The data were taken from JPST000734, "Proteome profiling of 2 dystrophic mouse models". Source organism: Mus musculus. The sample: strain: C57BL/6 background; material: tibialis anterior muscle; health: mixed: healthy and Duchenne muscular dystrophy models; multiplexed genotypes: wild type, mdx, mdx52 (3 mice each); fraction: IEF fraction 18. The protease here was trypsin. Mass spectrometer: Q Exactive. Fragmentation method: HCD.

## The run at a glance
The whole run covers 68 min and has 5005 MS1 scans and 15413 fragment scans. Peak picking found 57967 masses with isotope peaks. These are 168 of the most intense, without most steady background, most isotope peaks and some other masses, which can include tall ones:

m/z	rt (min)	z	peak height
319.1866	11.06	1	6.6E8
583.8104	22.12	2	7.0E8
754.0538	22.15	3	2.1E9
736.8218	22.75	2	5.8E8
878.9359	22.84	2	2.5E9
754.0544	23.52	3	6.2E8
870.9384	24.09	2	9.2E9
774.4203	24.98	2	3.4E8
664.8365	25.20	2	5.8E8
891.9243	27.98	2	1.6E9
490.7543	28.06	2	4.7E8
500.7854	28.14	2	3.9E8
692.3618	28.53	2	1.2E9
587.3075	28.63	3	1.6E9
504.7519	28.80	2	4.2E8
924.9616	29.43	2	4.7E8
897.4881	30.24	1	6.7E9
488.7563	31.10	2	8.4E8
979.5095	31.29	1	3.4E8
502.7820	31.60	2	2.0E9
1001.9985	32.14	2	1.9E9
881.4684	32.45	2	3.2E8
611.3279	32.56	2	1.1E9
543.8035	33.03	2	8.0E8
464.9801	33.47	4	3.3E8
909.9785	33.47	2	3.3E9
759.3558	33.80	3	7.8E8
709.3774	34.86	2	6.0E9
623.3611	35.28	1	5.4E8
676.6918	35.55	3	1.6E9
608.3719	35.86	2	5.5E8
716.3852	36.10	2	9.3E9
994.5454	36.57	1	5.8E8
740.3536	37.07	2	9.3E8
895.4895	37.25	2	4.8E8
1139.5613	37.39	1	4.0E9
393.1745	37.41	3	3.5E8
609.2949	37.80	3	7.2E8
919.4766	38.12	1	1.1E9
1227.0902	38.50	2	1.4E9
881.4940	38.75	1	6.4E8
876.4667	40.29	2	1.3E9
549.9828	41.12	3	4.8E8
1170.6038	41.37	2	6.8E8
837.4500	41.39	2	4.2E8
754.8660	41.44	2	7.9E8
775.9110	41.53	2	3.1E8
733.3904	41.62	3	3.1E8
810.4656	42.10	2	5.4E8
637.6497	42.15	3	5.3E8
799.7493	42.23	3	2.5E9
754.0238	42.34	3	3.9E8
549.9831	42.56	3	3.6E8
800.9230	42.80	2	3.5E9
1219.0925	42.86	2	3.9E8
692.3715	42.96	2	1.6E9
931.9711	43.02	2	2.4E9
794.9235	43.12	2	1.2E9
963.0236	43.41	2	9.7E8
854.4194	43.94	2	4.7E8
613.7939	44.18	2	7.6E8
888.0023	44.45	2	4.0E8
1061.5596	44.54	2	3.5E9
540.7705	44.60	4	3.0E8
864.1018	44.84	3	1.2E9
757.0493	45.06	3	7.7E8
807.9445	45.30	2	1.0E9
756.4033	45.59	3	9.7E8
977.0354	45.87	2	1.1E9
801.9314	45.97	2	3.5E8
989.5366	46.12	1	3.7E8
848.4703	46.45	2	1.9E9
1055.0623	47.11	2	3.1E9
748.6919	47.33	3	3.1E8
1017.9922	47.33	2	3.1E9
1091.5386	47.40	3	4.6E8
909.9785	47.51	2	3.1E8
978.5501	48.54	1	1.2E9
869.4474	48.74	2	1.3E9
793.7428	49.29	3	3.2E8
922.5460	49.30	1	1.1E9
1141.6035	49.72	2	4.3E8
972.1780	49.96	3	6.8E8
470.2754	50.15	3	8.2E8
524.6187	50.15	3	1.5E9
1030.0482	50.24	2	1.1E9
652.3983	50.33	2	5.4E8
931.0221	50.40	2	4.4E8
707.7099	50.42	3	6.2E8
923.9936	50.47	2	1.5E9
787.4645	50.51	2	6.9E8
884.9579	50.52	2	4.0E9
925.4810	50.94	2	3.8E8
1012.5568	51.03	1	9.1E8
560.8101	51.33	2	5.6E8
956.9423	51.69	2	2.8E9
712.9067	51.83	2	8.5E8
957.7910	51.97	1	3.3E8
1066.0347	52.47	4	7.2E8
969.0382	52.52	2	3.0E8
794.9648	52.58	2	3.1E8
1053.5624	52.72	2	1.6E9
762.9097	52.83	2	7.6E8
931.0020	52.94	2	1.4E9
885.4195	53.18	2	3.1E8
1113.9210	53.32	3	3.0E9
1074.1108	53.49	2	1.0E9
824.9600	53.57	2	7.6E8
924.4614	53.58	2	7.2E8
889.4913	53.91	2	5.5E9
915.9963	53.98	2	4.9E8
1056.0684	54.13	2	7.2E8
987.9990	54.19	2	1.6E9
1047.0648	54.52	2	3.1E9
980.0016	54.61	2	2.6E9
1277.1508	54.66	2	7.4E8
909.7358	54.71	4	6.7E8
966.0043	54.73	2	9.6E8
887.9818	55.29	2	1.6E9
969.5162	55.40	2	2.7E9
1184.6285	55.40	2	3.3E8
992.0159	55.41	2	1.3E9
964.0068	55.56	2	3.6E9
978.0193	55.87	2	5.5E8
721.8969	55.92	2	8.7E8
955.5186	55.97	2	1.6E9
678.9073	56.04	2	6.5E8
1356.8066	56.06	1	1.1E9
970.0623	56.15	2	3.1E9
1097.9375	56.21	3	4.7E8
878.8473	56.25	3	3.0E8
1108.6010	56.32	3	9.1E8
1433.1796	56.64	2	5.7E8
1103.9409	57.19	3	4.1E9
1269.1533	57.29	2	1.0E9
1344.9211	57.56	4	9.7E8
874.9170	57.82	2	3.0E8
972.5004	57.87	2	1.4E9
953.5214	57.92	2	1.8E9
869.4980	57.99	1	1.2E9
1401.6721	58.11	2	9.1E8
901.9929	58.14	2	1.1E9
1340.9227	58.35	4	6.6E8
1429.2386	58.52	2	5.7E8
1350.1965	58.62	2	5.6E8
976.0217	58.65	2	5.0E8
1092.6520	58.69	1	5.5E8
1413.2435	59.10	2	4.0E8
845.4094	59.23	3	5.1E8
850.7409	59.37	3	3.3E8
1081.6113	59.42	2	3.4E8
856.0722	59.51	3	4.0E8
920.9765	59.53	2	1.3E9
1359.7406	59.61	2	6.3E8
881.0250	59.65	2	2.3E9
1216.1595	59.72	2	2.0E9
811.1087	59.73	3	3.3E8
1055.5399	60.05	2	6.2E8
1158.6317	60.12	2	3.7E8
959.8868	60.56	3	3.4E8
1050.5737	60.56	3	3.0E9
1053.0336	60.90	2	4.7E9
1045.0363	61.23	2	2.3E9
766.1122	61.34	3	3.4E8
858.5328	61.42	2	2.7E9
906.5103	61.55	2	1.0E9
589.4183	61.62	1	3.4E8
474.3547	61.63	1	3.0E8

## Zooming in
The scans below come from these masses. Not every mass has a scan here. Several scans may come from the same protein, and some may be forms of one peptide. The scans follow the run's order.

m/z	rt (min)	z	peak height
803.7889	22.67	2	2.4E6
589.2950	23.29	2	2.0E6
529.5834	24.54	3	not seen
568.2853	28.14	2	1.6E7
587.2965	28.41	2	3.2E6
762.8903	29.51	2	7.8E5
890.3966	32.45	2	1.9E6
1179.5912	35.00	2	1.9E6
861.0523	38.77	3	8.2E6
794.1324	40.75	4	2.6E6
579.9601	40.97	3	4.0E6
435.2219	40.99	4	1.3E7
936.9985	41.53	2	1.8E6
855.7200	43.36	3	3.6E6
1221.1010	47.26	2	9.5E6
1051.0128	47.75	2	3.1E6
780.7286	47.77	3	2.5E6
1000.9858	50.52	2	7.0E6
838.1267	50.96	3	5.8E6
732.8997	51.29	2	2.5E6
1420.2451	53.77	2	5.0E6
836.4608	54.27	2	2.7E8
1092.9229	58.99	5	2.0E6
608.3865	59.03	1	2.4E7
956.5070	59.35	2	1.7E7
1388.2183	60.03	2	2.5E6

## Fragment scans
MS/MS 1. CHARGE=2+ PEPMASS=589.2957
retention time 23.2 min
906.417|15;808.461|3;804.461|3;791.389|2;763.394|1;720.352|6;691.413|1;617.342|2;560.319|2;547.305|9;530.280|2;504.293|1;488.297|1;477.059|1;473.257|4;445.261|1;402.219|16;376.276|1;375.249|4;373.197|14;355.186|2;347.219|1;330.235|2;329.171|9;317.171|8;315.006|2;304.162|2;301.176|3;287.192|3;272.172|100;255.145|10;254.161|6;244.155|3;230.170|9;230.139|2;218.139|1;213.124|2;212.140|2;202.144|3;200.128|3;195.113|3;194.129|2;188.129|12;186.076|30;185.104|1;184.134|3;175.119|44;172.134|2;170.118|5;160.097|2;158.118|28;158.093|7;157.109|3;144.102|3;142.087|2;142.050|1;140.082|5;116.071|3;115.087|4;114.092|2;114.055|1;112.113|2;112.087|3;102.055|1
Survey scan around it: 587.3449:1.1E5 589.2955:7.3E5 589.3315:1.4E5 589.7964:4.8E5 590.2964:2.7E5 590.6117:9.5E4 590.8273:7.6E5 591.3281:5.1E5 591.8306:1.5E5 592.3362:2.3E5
Fragment annotation: y1 at 175.12 | y2 at 272.17 | b1 at 287.19 | b2 at 402.22 | b3 at 473.26 | b4 at 530.28 | b5 at 720.35 | b6 at 791.39 | b7 at 906.42 | y1-18 at 157.11 | y1-17 at 158.09 | y2-18 at 254.16 | y2-17 at 255.15 | a3 at 445.26 | a6 at 763.39 | Imm-R-17 at 112.09 | intact tag at 230.17
Proposed peptide: (tmt)-GDAGW(kyn)ADPR
Match confidence: 0.90

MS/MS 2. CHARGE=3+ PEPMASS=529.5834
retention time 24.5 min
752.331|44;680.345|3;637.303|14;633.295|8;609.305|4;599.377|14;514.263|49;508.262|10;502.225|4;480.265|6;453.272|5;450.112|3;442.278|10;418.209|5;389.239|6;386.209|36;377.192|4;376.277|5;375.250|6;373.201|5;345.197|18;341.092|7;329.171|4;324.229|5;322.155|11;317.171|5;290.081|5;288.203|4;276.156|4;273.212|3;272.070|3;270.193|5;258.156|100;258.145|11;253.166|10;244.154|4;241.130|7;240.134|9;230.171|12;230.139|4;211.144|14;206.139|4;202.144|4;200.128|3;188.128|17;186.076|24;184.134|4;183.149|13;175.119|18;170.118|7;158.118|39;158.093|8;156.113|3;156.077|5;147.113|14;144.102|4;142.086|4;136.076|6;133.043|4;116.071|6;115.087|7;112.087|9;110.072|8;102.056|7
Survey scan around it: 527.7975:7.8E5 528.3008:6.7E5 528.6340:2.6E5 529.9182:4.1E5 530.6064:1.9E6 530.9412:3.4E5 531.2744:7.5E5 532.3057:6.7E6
Fragment annotation: y1 at 175.12 | y2 at 322.16 | y6^2 at 418.21 | b1 at 345.20 | b2 at 508.26 | b3 at 637.30 | b4 at 752.33 | b8^2 at 633.30 | y1-17 at 158.09 | y2-64 at 258.16 | y4-64 at 502.23 | y6-64^2 at 386.21 | a2 at 480.27 | a3 at 609.31 | int(EDLR) at 514.26 | Imm-E at 102.06 | Imm-R-17 at 112.09 | Imm-Y at 136.08 | intact tag at 230.17
Proposed peptide: (tmt)-DYEDLREDM(ox)R
Match confidence: 0.98

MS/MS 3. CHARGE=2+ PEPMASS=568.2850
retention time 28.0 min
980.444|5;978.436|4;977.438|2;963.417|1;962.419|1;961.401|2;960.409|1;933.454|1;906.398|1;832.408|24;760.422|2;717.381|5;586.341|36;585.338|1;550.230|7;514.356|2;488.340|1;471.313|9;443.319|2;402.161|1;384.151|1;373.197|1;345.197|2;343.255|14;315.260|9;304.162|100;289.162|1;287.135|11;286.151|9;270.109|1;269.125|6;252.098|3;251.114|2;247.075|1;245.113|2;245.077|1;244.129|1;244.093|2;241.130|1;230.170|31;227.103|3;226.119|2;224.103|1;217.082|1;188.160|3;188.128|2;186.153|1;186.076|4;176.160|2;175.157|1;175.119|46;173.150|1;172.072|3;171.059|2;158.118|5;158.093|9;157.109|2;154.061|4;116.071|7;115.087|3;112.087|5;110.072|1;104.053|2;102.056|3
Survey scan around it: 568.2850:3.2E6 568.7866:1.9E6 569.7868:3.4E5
Fragment annotation: y1 at 175.12 | y2 at 304.16 | y4 at 550.23 | b1 at 343.26 | b2 at 471.31 | b3 at 586.34 | b4 at 717.38 | b5 at 832.41 | y1-18 at 157.11 | y1-17 at 158.09 | y2-18 at 286.15 | y2-17 at 287.14 | y3-17 at 402.16 | a1 at 315.26 | a2 at 443.32 | int(DE-28) at 217.08 | int(QD) at 244.09 | int(DE) at 245.08 | int(DM) at 247.08 | Imm-E at 102.06 | Imm-M at 104.05 | Imm-R-17 at 112.09 | intact tag at 230.17
Proposed peptide: (tmt)-LQDMDER
Match confidence: 0.99

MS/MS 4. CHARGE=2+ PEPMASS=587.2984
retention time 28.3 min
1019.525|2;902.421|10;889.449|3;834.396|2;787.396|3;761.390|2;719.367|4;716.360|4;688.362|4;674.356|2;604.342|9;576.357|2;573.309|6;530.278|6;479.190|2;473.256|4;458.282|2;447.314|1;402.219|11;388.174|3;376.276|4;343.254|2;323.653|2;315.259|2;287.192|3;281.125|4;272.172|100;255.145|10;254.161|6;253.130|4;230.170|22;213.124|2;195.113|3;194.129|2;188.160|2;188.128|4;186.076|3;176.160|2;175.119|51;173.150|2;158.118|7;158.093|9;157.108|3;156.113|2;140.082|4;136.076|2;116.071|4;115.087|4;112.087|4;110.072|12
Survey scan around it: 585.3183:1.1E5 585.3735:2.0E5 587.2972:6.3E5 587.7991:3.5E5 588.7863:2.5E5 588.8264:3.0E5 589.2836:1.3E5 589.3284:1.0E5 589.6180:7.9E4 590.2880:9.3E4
Relative to scan 1, this peptide measures about 3.99 Da lighter. Recurring here: that scan's b1, b2, b3, b4, y1 and y2. Shifted by that mass: scan 1's b5 to 716.36, b6 to 787.40, b7 to 902.42.
Fragment annotation: y1 at 175.12 | y2 at 272.17 | b1 at 287.19 | b2 at 402.22 | b3 at 473.26 | b4 at 530.28 | b5 at 716.36 | b6 at 787.40 | b7 at 902.42 | y1-18 at 157.11 | y1-17 at 158.09 | y2-18 at 254.16 | y2-17 at 255.15 | a5 at 688.36 | Imm-R-17 at 112.09 | intact tag at 230.17
Proposed peptide: (tmt)-GDAGWADPR
Match confidence: 0.99

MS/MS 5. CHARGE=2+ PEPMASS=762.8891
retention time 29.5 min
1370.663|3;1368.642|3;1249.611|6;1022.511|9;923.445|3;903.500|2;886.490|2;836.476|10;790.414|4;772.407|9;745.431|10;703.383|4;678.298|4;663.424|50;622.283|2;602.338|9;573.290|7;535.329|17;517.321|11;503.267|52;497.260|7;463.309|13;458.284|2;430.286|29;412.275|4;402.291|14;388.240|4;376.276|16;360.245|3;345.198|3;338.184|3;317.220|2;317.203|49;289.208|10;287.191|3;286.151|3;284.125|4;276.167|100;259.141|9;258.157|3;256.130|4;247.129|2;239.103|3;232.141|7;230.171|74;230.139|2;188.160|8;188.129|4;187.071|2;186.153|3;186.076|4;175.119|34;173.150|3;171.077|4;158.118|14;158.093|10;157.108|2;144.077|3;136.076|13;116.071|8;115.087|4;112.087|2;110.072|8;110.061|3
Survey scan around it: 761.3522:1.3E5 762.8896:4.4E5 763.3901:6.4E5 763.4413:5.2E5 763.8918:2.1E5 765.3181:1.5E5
Fragment annotation: y1 at 175.12 | y2 at 276.17 | y6 at 622.28 | y9 at 923.45 | y10 at 1022.51 | b1 at 317.20 | b2 at 388.24 | b3 at 503.27 | b4 at 602.34 | b5 at 703.38 | b6 at 790.41 | b7 at 903.50 | b11 at 1249.61 | y1-18 at 157.11 | y1-17 at 158.09 | y2-18 at 258.16 | y2-17 at 259.14 | b6-18 at 772.41 | a1 at 289.21 | a2 at 360.25 | int(AD) at 187.07 | Imm-R-17 at 112.09 | intact tag at 230.17
Proposed peptide: (tmt)-SADVTSLSGSDTR
Match confidence: 0.99

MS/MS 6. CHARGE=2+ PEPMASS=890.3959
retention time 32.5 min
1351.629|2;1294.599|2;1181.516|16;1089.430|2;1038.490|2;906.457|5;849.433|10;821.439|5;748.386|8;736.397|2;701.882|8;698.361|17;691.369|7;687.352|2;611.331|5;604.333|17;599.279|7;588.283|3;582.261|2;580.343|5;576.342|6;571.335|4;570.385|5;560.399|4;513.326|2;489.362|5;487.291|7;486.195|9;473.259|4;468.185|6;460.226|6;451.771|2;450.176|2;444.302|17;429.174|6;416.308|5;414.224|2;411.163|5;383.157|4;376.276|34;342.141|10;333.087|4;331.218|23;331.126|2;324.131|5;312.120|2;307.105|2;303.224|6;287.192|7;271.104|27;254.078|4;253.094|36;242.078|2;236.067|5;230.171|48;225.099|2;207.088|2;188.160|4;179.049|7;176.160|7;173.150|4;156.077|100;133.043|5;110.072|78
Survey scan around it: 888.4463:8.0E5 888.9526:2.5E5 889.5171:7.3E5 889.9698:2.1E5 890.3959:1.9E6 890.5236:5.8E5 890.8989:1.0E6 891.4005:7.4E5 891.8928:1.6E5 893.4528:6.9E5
Fragment annotation: y1 at 156.08 | y2 at 271.10 | y3 at 342.14 | y4 at 429.17 | y5 at 486.20 | y6 at 599.28 | y11 at 1089.43 | b1 at 331.22 | b2 at 444.30 | b3 at 604.33 | b4 at 691.37 | b5 at 748.39 | b6 at 849.43 | b7 at 906.46 | b9 at 1181.52 | b10 at 1294.60 | b11 at 1351.63 | y2-18 at 253.09 | y3-18 at 324.13 | y4-18 at 411.16 | y5-18 at 468.19 | a1 at 303.22 | a2 at 416.31 | a3 at 576.34 | a6 at 821.44 | int(GSAD) at 331.13 | int(GC(cam)D) at 333.09 | Imm-H at 110.07 | Imm-C(cam) at 133.04 | intact tag at 230.17
Proposed peptide: (tmt)-TLC(cam)SGTGC(cam)DLGSADH
Match confidence: 0.99

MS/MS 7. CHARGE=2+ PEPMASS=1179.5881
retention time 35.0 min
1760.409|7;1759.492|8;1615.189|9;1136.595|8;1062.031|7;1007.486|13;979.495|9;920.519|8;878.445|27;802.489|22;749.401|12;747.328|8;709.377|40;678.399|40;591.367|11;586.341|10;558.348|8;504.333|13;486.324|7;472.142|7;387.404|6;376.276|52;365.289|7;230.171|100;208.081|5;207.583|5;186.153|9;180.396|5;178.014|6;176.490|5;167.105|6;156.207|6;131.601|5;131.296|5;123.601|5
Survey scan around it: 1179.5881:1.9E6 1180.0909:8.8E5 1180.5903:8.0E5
Fragment annotation: y1 at 376.28 | y2 at 504.33 | y3 at 591.37 | y4 at 678.40 | y6 at 920.52 | y8 at 1136.60 | b2 at 586.34 | b3 at 749.40 | b4 at 878.45 | b5 at 1007.49 | y2-18 at 486.32 | a2 at 558.35 | a5 at 979.50 | intact tag at 230.17
Proposed peptide: (tmt)-QK(succ)YEESQSELESSQK(tmt)
Match confidence: 0.90

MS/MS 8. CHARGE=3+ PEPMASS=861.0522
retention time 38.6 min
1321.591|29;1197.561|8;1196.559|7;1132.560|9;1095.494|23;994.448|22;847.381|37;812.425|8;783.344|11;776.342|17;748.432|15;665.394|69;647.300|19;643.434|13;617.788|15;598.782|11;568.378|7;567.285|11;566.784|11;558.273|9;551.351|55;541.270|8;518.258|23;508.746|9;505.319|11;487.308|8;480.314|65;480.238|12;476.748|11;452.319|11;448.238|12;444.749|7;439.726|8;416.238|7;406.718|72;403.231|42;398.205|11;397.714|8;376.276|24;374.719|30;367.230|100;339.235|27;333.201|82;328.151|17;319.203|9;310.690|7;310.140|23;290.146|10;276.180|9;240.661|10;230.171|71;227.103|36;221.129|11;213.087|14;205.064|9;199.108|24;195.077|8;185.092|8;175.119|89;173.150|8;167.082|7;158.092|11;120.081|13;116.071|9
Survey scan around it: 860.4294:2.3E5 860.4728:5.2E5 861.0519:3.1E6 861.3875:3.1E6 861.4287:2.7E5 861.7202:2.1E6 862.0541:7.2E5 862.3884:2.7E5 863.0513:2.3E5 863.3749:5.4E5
Fragment annotation: y1 at 175.12 | y2 at 290.15 | y3 at 403.23 | y4 at 518.26 | y5 at 647.30 | y6 at 776.34 | y7 at 847.38 | y8 at 994.45 | y9 at 1095.49 | y11 at 1321.59 | b1 at 367.23 | b2 at 480.31 | b2^2 at 240.66 | b3 at 551.35 | b3^2 at 276.18 | b4 at 665.39 | b4^2 at 333.20 | b5 at 812.43 | b5^2 at 406.72 | b6^2 at 480.24 | b7^2 at 508.75 | y1-17 at 158.09 | b5-64 at 748.43 | b5-18^2 at 397.71 | b5-17^2 at 398.21 | b9-64 at 1196.56 | a1 at 339.24 | a2 at 452.32 | int(DP-28) at 185.09 | int(PE-28) at 199.11 | int(M(ox)G) at 205.06 | int(DP) at 213.09 | int(PE) at 227.10 | int(PET-18) at 310.14 | int(PET) at 328.15 | Imm-F at 120.08 | intact tag at 230.17 | b9-64 iso1 at 1197.56
Proposed peptide: (tmt)-HLANM(ox)M(ox)GEDPETFAEEDIDR
Match confidence: 0.99

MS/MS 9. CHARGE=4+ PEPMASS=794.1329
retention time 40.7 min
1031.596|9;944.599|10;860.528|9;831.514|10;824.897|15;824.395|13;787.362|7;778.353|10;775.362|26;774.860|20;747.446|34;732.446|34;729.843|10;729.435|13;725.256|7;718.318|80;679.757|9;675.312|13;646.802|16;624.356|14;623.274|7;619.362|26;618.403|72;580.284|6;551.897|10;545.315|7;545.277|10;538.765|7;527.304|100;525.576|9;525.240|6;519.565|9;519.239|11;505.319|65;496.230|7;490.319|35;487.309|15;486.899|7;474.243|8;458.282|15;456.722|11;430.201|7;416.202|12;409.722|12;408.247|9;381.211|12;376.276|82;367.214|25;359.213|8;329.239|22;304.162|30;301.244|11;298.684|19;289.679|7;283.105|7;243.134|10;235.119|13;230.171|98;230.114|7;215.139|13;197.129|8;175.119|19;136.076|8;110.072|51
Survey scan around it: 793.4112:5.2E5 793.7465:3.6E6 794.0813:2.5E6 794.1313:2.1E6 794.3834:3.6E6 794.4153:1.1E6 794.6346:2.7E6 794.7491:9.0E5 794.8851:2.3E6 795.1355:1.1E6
Fragment annotation: y1 at 376.28 | y2 at 505.32 | y3 at 618.40 | y4 at 747.45 | y5 at 860.53 | y7 at 1031.60 | b1 at 329.24 | b2 at 458.28 | b5^2 at 430.20 | y2-18 at 487.31 | y4-18 at 729.44 | b3-98 at 527.30 | b4-98 at 624.36 | b5-98^2 at 381.21 | b6-98^2 at 409.72 | b7-98^2 at 474.24 | b8-98^2 at 538.77 | b10-98^2 at 646.80 | b11-98^2 at 675.31 | b13-98^2 at 787.36 | a1 at 301.24 | int(LT-18) at 197.13 | int(LT) at 215.14 | int(TQ) at 230.11 | int(PH) at 235.12 | int(LE) at 243.13 | Imm-H at 110.07 | intact tag at 230.17
Proposed peptide: (tmt)-VES(ph)PHGEETDGHSLTQEGNLELEK(tmt)
Match confidence: 0.98

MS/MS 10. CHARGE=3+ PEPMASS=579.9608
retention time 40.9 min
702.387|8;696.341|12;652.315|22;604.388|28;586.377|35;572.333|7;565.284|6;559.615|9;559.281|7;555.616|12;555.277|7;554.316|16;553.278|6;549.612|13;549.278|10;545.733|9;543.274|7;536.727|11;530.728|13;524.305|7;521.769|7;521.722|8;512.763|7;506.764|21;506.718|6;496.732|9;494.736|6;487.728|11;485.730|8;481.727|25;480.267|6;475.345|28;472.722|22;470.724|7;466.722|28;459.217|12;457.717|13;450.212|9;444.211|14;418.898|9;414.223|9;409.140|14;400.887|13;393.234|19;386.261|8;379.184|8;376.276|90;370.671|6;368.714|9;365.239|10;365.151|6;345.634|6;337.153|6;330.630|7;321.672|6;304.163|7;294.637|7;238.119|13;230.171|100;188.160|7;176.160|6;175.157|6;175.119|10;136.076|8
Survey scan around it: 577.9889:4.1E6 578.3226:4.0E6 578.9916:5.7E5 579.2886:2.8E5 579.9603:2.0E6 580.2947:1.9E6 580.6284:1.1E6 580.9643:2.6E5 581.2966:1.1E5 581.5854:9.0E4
Fragment annotation: y1 at 376.28 | y2 at 475.35 | y3^2 at 321.67 | y4^2 at 379.18 | y7^2 at 521.77 | b1 at 393.23 | b2 at 480.27 | b4 at 696.34 | y4-17^2 at 370.67 | y7-18^2 at 512.76 | a1 at 365.24 | Imm-Y at 136.08 | intact tag at 230.17
Proposed peptide: (tmt)-YSTDVSVDEVK(tmt) with a calcium ion in place of two protons (+37.947 Da); the site is not settled
Match confidence: 0.90

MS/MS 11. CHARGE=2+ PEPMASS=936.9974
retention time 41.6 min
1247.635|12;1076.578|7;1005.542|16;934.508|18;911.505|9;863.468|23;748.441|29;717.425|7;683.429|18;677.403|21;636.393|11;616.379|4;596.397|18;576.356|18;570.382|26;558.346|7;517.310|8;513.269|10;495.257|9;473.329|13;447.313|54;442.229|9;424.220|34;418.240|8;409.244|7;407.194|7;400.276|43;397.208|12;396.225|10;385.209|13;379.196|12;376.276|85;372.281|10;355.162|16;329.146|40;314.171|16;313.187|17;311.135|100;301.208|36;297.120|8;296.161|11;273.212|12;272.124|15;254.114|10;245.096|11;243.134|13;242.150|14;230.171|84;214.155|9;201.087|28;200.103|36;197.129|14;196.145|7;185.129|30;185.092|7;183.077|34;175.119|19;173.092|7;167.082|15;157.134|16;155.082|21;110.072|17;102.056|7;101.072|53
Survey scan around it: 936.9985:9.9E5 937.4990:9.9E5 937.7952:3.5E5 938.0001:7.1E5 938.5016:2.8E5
Fragment annotation: y1 at 376.28 | y2 at 447.31 | y3 at 576.36 | y4 at 677.40 | y5 at 748.44 | y6 at 863.47 | y7 at 934.51 | y8 at 1005.54 | y9 at 1076.58 | y11 at 1247.64 | b2 at 201.09 | b3 at 329.15 | b4 at 442.23 | b5 at 513.27 | y3-18 at 558.35 | b2-18 at 183.08 | b3-18 at 311.14 | b4-18 at 424.22 | b5-18 at 495.26 | a1 at 102.06 | a2 at 173.09 | int(LA-28) at 157.13 | int(LA) at 185.13 | int(AQ) at 200.10 | int(QL-28) at 214.16 | int(QL) at 242.15 | int(AQL) at 313.19 | Imm-Q at 101.07 | intact tag at 230.17
Proposed peptide: EAQLALGNAAADATEAK(tmt)
Match confidence: 0.99

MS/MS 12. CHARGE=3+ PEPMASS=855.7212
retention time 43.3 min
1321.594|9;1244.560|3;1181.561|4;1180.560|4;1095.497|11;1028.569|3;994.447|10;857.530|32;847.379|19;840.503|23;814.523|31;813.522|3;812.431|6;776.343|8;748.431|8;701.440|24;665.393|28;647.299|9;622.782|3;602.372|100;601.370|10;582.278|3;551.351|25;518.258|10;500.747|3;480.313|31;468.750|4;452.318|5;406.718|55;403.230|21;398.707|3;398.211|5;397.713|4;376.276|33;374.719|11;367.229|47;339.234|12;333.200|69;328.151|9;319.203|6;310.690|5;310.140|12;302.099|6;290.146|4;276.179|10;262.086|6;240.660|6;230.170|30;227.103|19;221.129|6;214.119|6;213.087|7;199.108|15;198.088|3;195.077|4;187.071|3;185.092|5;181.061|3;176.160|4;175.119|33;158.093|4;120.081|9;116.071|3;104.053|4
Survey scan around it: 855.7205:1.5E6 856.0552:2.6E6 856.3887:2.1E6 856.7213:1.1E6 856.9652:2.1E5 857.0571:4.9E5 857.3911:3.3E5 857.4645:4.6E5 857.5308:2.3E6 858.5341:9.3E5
Against scan 8, the neutral mass is about 15.99 Da lighter. Shared peaks include that scan's y3, y4, y5, y6, y7, y8, y9 and y11. Shifted by that mass, divided by the ion's charge: that scan's b7^2 to 500.75.
Fragment annotation: y1 at 175.12 | y2 at 290.15 | y3 at 403.23 | y4 at 518.26 | y5 at 647.30 | y6 at 776.34 | y7 at 847.38 | y8 at 994.45 | y9 at 1095.50 | y11 at 1321.59 | b1 at 367.23 | b2 at 480.31 | b2^2 at 240.66 | b3 at 551.35 | b3^2 at 276.18 | b4 at 665.39 | b4^2 at 333.20 | b5 at 812.43 | b5^2 at 406.72 | b7^2 at 500.75 | b9 at 1244.56 | b9^2 at 622.78 | y1-17 at 158.09 | b5-64 at 748.43 | b5-18^2 at 397.71 | b9-64 at 1180.56 | a1 at 339.23 | a2 at 452.32 | int(DP-28) at 185.09 | int(GE) at 187.07 | int(PE-28) at 199.11 | int(DP) at 213.09 | int(PE) at 227.10 | int(NM(ox)) at 262.09 | int(GED) at 302.10 | int(PET-18) at 310.14 | int(PET) at 328.15 | Imm-M at 104.05 | Imm-F at 120.08 | intact tag at 230.17 | b9-64 iso1 at 1181.56
Proposed peptide: (tmt)-HLANM(ox)MGEDPETFAEEDIDR
Match confidence: 0.99

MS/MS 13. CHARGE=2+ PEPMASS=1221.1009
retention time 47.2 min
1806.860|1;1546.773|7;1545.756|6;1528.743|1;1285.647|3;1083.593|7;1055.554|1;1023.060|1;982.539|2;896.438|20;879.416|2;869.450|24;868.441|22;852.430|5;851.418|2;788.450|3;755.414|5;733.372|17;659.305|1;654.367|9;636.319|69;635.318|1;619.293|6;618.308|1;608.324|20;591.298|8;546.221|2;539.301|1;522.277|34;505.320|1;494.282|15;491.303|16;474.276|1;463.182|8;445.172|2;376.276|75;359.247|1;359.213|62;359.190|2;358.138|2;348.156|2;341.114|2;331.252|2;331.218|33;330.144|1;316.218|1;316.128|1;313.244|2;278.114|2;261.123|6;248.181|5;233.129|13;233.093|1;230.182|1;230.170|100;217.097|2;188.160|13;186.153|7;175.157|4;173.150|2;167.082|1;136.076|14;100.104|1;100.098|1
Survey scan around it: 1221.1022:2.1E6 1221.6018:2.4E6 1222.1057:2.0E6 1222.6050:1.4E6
Fragment annotation: y1 at 376.28 | y2 at 491.30 | y3 at 654.37 | y4 at 755.41 | y5 at 869.45 | y6 at 982.54 | y7 at 1083.59 | y9 at 1285.65 | y11 at 1545.76 | b1 at 359.21 | b2 at 522.28 | b3 at 636.32 | b4 at 733.37 | b5 at 896.44 | y1-17 at 359.25 | y2-17 at 474.28 | y5-17 at 852.43 | y8-17^2 at 591.30 | y11-17 at 1528.74 | b3-18 at 618.31 | b3-17 at 619.29 | b5-17 at 879.42 | a1 at 331.22 | a2 at 494.28 | a3 at 608.32 | a5 at 868.44 | int(PY-28) at 233.13 | int(PY) at 261.12 | int(YN) at 278.11 | int(PYS-18) at 330.14 | int(PYS) at 348.16 | int(PYSD) at 463.18 | Imm-Y at 136.08 | intact tag at 230.17 | y11 iso1 at 1546.77
Proposed peptide: (tmt)-EYNPYPYSDTINTYDK(tmt)
Match confidence: 0.99

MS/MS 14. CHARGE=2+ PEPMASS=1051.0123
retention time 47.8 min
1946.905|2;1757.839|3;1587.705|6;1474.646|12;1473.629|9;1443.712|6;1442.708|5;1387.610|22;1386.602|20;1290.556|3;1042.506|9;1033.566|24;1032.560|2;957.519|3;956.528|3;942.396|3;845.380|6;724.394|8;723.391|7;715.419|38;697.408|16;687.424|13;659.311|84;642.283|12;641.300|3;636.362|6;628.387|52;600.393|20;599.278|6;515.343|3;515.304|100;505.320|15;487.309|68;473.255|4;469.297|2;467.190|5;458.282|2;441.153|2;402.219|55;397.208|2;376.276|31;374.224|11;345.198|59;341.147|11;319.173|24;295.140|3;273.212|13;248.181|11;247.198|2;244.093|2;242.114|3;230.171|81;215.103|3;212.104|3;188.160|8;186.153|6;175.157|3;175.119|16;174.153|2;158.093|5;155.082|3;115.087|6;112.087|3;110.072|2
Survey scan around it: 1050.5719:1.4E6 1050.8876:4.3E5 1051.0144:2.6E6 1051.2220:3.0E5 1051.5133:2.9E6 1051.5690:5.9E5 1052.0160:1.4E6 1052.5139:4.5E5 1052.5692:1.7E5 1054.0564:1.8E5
Fragment annotation: y1 at 175.12 | y3 at 319.17 | y7 at 659.31 | y9 at 845.38 | y14 at 1386.60 | y15 at 1473.63 | b1 at 345.20 | b2 at 402.22 | b3 at 515.30 | b4 at 628.39 | b5 at 715.42 | b8 at 956.53 | b12 at 1442.71 | y1-17 at 158.09 | y7-18 at 641.30 | y7-17 at 642.28 | y10-17 at 942.40 | b5-18 at 697.41 | a2 at 374.22 | a3 at 487.31 | a4 at 600.39 | a5 at 687.42 | precursor-17^2 at 1042.51 | int(PG) at 155.08 | int(PGG) at 212.10 | int(SPG) at 242.11 | int(GGE) at 244.09 | int(GEPG) at 341.15 | Imm-R-17 at 112.09 | intact tag at 230.17 | y14 iso1 at 1387.61 | b12 iso1 at 1443.71
Proposed peptide: (tmt)-DGLLSPGSWNGEPGGEGSR
Match confidence: 0.99

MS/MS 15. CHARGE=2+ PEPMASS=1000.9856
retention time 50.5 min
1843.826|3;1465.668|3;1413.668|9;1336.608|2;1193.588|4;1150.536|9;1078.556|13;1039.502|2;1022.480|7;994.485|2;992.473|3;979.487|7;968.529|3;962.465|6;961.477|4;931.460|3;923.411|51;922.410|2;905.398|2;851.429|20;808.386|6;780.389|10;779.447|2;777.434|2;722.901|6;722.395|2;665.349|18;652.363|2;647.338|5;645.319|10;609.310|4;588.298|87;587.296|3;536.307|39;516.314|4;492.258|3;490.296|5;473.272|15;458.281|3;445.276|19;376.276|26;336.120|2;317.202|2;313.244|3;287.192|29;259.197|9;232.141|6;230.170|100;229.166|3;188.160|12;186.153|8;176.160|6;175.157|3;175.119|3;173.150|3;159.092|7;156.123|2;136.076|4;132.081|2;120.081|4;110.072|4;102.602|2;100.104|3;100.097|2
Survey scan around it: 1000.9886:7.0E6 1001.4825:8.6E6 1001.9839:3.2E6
Fragment annotation: y1 at 376.28 | y2 at 536.31 | y3 at 665.35 | y4 at 851.43 | y5 at 979.49 | y6 at 1078.56 | y7 at 1193.59 | y9 at 1413.67 | b1 at 287.19 | b2 at 473.27 | b3 at 588.30 | b4 at 645.32 | b5 at 808.39 | b6 at 923.41 | b7 at 1022.48 | b8 at 1150.54 | b9 at 1336.61 | b10 at 1465.67 | y3-18 at 647.34 | y5-18 at 961.48 | y5-17 at 962.47 | b6-18 at 905.40 | a1 at 259.20 | a2 at 445.28 | a5 at 780.39 | a7 at 994.49 | precursor-17^2 at 992.47 | int(DGY) at 336.12 | Imm-Y at 136.08 | Imm-W at 159.09 | intact tag at 230.17
Proposed peptide: (tmt)-GWDGYDVQWEC(cam)K(tmt)
Match confidence: 0.99

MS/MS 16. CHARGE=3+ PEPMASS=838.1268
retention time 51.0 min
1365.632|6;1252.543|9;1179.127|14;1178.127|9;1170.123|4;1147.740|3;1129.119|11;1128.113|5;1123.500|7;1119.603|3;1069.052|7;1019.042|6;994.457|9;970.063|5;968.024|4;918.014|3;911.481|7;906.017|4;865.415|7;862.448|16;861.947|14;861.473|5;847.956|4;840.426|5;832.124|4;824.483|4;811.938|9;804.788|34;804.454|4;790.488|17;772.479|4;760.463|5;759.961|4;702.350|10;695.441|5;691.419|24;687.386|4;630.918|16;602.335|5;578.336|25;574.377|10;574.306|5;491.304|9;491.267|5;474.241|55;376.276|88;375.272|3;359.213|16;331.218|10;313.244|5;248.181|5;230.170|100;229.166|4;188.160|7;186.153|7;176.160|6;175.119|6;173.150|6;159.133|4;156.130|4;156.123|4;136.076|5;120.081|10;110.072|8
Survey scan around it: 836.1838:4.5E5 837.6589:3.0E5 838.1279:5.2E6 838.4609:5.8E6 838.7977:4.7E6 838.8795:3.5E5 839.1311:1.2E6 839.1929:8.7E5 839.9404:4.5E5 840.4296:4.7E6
Fragment annotation: y1 at 376.28 | y2 at 491.30 | y3 at 578.34 | y4 at 691.42 | y5 at 790.49 | y6 at 1147.74 | y6^2 at 574.38 | y7^2 at 630.92 | y8^2 at 695.44 | y9^2 at 759.96 | y10^2 at 824.48 | y11^2 at 906.02 | b1 at 359.21 | b2 at 474.24 | b3 at 702.35 | b4 at 865.42 | b5 at 994.46 | b6 at 1123.50 | b7 at 1252.54 | b8 at 1365.63 | b9^2 at 861.95 | b10^2 at 911.48 | b11^2 at 968.02 | b13^2 at 1069.05 | y5-18 at 772.48 | a1 at 331.22 | precursor-18^3 at 832.12 | Imm-Y at 136.08 | intact tag at 230.17 | y9^2 iso1 at 760.46 | b9^2 iso1 at 862.45
Proposed peptide: (tmt)-EDK(succ)YEEEIK(tmt)VLSDK(tmt)
Match confidence: 0.90

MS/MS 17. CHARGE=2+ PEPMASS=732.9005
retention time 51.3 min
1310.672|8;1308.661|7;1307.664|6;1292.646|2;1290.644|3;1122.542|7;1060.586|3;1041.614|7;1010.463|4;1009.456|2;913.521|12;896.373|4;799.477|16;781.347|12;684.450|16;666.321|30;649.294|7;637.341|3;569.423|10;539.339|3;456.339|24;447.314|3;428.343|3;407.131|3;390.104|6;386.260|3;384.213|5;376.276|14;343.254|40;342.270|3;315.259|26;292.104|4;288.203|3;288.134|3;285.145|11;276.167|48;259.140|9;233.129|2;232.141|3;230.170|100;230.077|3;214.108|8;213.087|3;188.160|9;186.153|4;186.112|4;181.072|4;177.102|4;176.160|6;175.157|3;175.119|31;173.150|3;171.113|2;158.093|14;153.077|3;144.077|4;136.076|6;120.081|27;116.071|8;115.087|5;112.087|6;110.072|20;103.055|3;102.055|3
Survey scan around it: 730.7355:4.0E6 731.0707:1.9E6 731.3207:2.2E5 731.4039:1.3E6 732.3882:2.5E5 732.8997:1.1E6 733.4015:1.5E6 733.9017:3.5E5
Fragment annotation: y1 at 175.12 | y2 at 276.17 | y5 at 666.32 | y6 at 781.35 | y7 at 896.37 | y8 at 1009.46 | y9 at 1122.54 | b1 at 343.25 | b2 at 456.34 | b3 at 569.42 | b4 at 684.45 | b5 at 799.48 | b6 at 913.52 | b7 at 1060.59 | y1-17 at 158.09 | y2-17 at 259.14 | y5-17 at 649.29 | a1 at 315.26 | a2 at 428.34 | int(DN) at 230.08 | Imm-E at 102.06 | Imm-R-17 at 112.09 | Imm-F at 120.08 | intact tag at 230.17
Proposed peptide: (tmt)-ILLDDNFETR
Match confidence: 0.99

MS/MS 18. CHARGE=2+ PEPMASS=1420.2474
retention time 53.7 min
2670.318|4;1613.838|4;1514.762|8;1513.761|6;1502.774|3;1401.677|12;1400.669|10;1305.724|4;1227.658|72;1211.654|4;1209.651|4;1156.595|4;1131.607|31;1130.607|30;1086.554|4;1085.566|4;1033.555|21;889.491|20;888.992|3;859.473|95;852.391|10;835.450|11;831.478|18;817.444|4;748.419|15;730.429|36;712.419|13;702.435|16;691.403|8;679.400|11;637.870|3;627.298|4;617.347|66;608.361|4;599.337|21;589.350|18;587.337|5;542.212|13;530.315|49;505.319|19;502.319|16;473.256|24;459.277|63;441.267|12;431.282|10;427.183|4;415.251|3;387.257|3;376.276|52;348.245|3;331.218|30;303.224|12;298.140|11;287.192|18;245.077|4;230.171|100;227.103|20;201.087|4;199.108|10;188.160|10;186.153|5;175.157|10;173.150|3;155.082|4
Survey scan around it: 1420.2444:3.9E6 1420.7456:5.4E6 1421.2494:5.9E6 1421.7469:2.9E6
Fragment annotation: y1 at 376.28 | y2 at 505.32 | y3 at 691.40 | y4 at 748.42 | y5 at 835.45 | y7 at 1033.56 | y8 at 1130.61 | y9 at 1227.66 | b1 at 331.22 | b2 at 459.28 | b3 at 530.32 | b4 at 617.35 | b5 at 730.43 | b6 at 859.47 | b8 at 1085.57 | b11 at 1400.67 | b12 at 1513.76 | y5-18 at 817.44 | y9-18 at 1209.65 | b2-18 at 441.27 | b4-18 at 599.34 | b5-18 at 712.42 | a1 at 303.22 | a2 at 431.28 | a3 at 502.32 | a4 at 589.35 | a5 at 702.44 | a6 at 831.48 | int(PT) at 199.11 | int(EA) at 201.09 | int(EP) at 227.10 | int(ED) at 245.08 | int(PEA) at 298.14 | int(EPEA) at 427.18 | int(PEAED) at 542.21 | intact tag at 230.17 | y8 iso1 at 1131.61 | b11 iso1 at 1401.68 | b12 iso1 at 1514.76
Proposed peptide: (tmt)-TQASLEPEAEDLVPPPTSGWEK(tmt)
Match confidence: 0.99

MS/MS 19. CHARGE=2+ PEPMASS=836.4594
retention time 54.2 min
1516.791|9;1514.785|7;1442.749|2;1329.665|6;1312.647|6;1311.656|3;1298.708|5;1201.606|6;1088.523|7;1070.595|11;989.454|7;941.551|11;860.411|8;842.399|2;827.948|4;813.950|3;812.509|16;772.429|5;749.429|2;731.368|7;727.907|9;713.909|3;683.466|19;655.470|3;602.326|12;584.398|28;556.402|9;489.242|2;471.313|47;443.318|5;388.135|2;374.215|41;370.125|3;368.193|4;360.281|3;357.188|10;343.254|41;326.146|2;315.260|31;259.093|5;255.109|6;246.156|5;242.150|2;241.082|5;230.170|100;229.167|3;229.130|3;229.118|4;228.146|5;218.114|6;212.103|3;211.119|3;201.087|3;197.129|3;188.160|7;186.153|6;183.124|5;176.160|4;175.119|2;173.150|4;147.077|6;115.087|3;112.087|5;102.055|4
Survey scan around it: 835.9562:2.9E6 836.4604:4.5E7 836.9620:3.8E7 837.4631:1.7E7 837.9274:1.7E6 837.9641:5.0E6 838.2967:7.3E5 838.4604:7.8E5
Fragment annotation: y1 at 147.08 | y2 at 218.11 | y3 at 374.22 | y4 at 489.24 | y5 at 602.33 | y6 at 731.37 | y7 at 860.41 | y8 at 989.45 | y9 at 1088.52 | y10 at 1201.61 | y11 at 1329.67 | b1 at 343.25 | b2 at 471.31 | b3 at 584.40 | b4 at 683.47 | b5 at 812.51 | b6 at 941.55 | b7 at 1070.60 | b9 at 1298.71 | b10^2 at 727.91 | y2-17 at 201.09 | y3-17 at 357.19 | y7-18 at 842.40 | y11-18 at 1311.66 | y11-17 at 1312.65 | a1 at 315.26 | a2 at 443.32 | a3 at 556.40 | a4 at 655.47 | precursor-17^2 at 827.95 | int(RA) at 228.15 | int(VE) at 229.12 | int(EE-18) at 241.08 | int(QL) at 242.15 | int(EE) at 259.09 | int(EEE-18) at 370.13 | int(EEE) at 388.14 | Imm-E at 102.06 | Imm-R-17 at 112.09 | intact tag at 230.17
Proposed peptide: (tmt)-IQLVEEELDRAQ
Match confidence: 0.99

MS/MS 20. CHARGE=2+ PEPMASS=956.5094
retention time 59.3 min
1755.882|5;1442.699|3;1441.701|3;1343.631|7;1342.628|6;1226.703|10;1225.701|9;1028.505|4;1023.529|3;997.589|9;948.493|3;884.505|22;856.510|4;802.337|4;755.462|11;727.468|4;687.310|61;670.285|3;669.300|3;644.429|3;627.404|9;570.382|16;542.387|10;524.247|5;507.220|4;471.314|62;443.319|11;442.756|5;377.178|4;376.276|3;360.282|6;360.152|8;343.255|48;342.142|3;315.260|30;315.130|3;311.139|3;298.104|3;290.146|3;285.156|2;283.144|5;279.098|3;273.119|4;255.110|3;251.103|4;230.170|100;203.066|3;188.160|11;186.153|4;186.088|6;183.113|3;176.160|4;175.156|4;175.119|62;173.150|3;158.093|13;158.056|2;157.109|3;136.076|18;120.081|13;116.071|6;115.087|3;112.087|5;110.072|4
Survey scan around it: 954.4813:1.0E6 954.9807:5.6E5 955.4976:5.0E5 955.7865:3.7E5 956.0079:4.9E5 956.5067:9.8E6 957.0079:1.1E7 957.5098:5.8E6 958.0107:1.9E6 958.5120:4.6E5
Fragment annotation: y1 at 175.12 | y2 at 290.15 | y3 at 377.18 | y4 at 524.25 | y5 at 687.31 | y6 at 802.34 | y8 at 1028.51 | y11 at 1342.63 | y12 at 1441.70 | b1 at 343.26 | b2 at 471.31 | b3 at 570.38 | b4 at 627.40 | b5 at 755.46 | b6 at 884.51 | b7 at 997.59 | b9 at 1225.70 | y1-18 at 157.11 | y1-17 at 158.09 | y2-17 at 273.12 | y3-17 at 360.15 | y4-17 at 507.22 | y5-18 at 669.30 | y5-17 at 670.29 | a1 at 315.26 | a2 at 443.32 | a3 at 542.39 | a5 at 727.47 | a6 at 856.51 | int(GQ) at 186.09 | int(SD) at 203.07 | int(DY-28) at 251.10 | int(DY) at 279.10 | int(YF-28) at 283.14 | int(QVG) at 285.16 | int(YF) at 311.14 | int(GQE) at 315.13 | Imm-R-17 at 112.09 | Imm-F at 120.08 | Imm-Y at 136.08 | intact tag at 230.17 | b9 iso1 at 1226.70 | y11 iso1 at 1343.63 | y12 iso1 at 1442.70
Proposed peptide: (tmt)-LQVGQELIDYFSDR
Match confidence: 0.99

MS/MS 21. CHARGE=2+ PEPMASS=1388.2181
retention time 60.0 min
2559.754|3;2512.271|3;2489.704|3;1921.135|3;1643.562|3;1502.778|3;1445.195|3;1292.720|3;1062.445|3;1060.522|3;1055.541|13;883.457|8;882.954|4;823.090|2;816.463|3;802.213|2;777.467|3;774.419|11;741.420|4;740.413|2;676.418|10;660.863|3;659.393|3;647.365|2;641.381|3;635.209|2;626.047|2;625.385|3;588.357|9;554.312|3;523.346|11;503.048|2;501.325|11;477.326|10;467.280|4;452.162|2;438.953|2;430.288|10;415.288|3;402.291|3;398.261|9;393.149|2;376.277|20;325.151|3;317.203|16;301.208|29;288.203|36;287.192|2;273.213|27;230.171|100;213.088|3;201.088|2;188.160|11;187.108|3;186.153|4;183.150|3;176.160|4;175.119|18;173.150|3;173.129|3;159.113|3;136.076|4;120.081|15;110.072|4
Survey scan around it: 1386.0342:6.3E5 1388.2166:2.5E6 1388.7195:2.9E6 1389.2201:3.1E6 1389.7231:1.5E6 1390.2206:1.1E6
Fragment annotation: y1 at 376.28 | y2 at 477.33 | y4 at 676.42 | y5 at 777.47 | b1 at 317.20 | b2 at 430.29 | b3 at 501.33 | b4 at 588.36 | b5 at 659.39 | b6 at 774.42 | b5-18 at 641.38 | a2 at 402.29 | Imm-F at 120.08 | intact tag at 230.17
Proposed peptide: (tmt)-SIASADM(ox)DFNQLEAFLTAQTK(tmt)
Match confidence: 0.99

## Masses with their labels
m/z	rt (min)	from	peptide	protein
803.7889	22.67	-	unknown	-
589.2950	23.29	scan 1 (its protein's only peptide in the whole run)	(tmt)-GDAGW(kyn)ADPR	Ikbip (rests on one peptide)
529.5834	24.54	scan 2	(tmt)-DYEDLREDM(ox)R	Lamc1
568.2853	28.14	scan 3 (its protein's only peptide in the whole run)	(tmt)-LQDMDER	Trip10 (rests on one peptide)
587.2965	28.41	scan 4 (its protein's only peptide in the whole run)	(tmt)-GDAGWADPR	Ikbip (rests on one peptide)
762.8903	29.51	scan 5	(tmt)-SADVTSLSGSDTR	Pik3c2a
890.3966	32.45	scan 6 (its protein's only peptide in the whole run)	(tmt)-TLC(cam)SGTGC(cam)DLGSADH	Dph7 (rests on one peptide)
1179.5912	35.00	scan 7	(tmt)-QK(succ)YEESQSELESSQK(tmt)	Myh7 (or a close relative)
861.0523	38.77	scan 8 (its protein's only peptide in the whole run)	(tmt)-HLANM(ox)M(ox)GEDPETFAEEDIDR	Mrps9 (rests on one peptide)
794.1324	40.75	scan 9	(tmt)-VES(ph)PHGEETDGHSLTQEGNLELEK(tmt)	Cmya5
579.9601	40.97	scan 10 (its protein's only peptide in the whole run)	(tmt)-YSTDVSVDEVK(tmt) + a calcium ion in place of two protons (+37.947 Da) (site open)	Glud1 (rests on one peptide)
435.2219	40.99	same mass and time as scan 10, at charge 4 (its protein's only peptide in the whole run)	(tmt)-YSTDVSVDEVK(tmt) with a calcium ion in place of two protons (+37.947 Da) (unlocalised)	Glud1 (rests on one peptide)
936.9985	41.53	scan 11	EAQLALGNAAADATEAK(tmt)	Lamc1
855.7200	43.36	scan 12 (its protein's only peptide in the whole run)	(tmt)-HLANM(ox)MGEDPETFAEEDIDR	Mrps9 (rests on one peptide)
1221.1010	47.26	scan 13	(tmt)-EYNPYPYSDTINTYDK(tmt)	Clasp1
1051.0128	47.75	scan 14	(tmt)-DGLLSPGSWNGEPGGEGSR	Jph2
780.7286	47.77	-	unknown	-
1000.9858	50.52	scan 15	(tmt)-GWDGYDVQWEC(cam)K(tmt)	Saraf
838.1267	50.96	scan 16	(tmt)-EDK(succ)YEEEIK(tmt)VLSDK(tmt)	Tpm1
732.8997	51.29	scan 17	(tmt)-ILLDDNFETR	Pik3c2a
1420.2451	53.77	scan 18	(tmt)-TQASLEPEAEDLVPPPTSGWEK(tmt)	Cmya5
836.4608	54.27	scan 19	(tmt)-IQLVEEELDRAQ	Tpm1 (or a close relative)
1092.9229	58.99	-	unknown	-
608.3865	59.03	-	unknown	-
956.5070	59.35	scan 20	(tmt)-LQVGQELIDYFSDR	Clasp1
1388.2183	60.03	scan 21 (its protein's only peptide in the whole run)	(tmt)-SIASADM(ox)DFNQLEAFLTAQTK(tmt)	Commd1 (rests on one peptide)

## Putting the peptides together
- Scans 2 and 11: 2 peptides of Laminin subunit gamma-1 (Lamc1, P02468). These scans cover residues 1304-1313 and 1405-1421 of its 1607 residues.
- Scans 5 and 17: 2 peptides of Phosphatidylinositol 4-phosphate 3-kinase C2 domain-containing subunit alpha (Pik3c2a, Q61194). These scans cover residues 103-112 and 615-627 of its 1686 residues.
- Scans 9 and 18: 2 peptides of Cardiomyopathy-associated protein 5 (Cmya5, E9QLJ0). These scans cover residues 1225-1246 and 2346-2369 of its 3676 residues.
- Scans 13 and 20: 2 peptides of CLIP-associating protein 1 (Clasp1, Q80TV8). These scans cover residues 21-34 and 1260-1275 of its 1535 residues.
- Scans 16 and 19: 2 peptides of Tropomyosin alpha-1 chain (Tpm1, P58771). These scans cover residues 92-103 and 218-231 of its 284 residues. 1 of the peptides could also come from a close relative.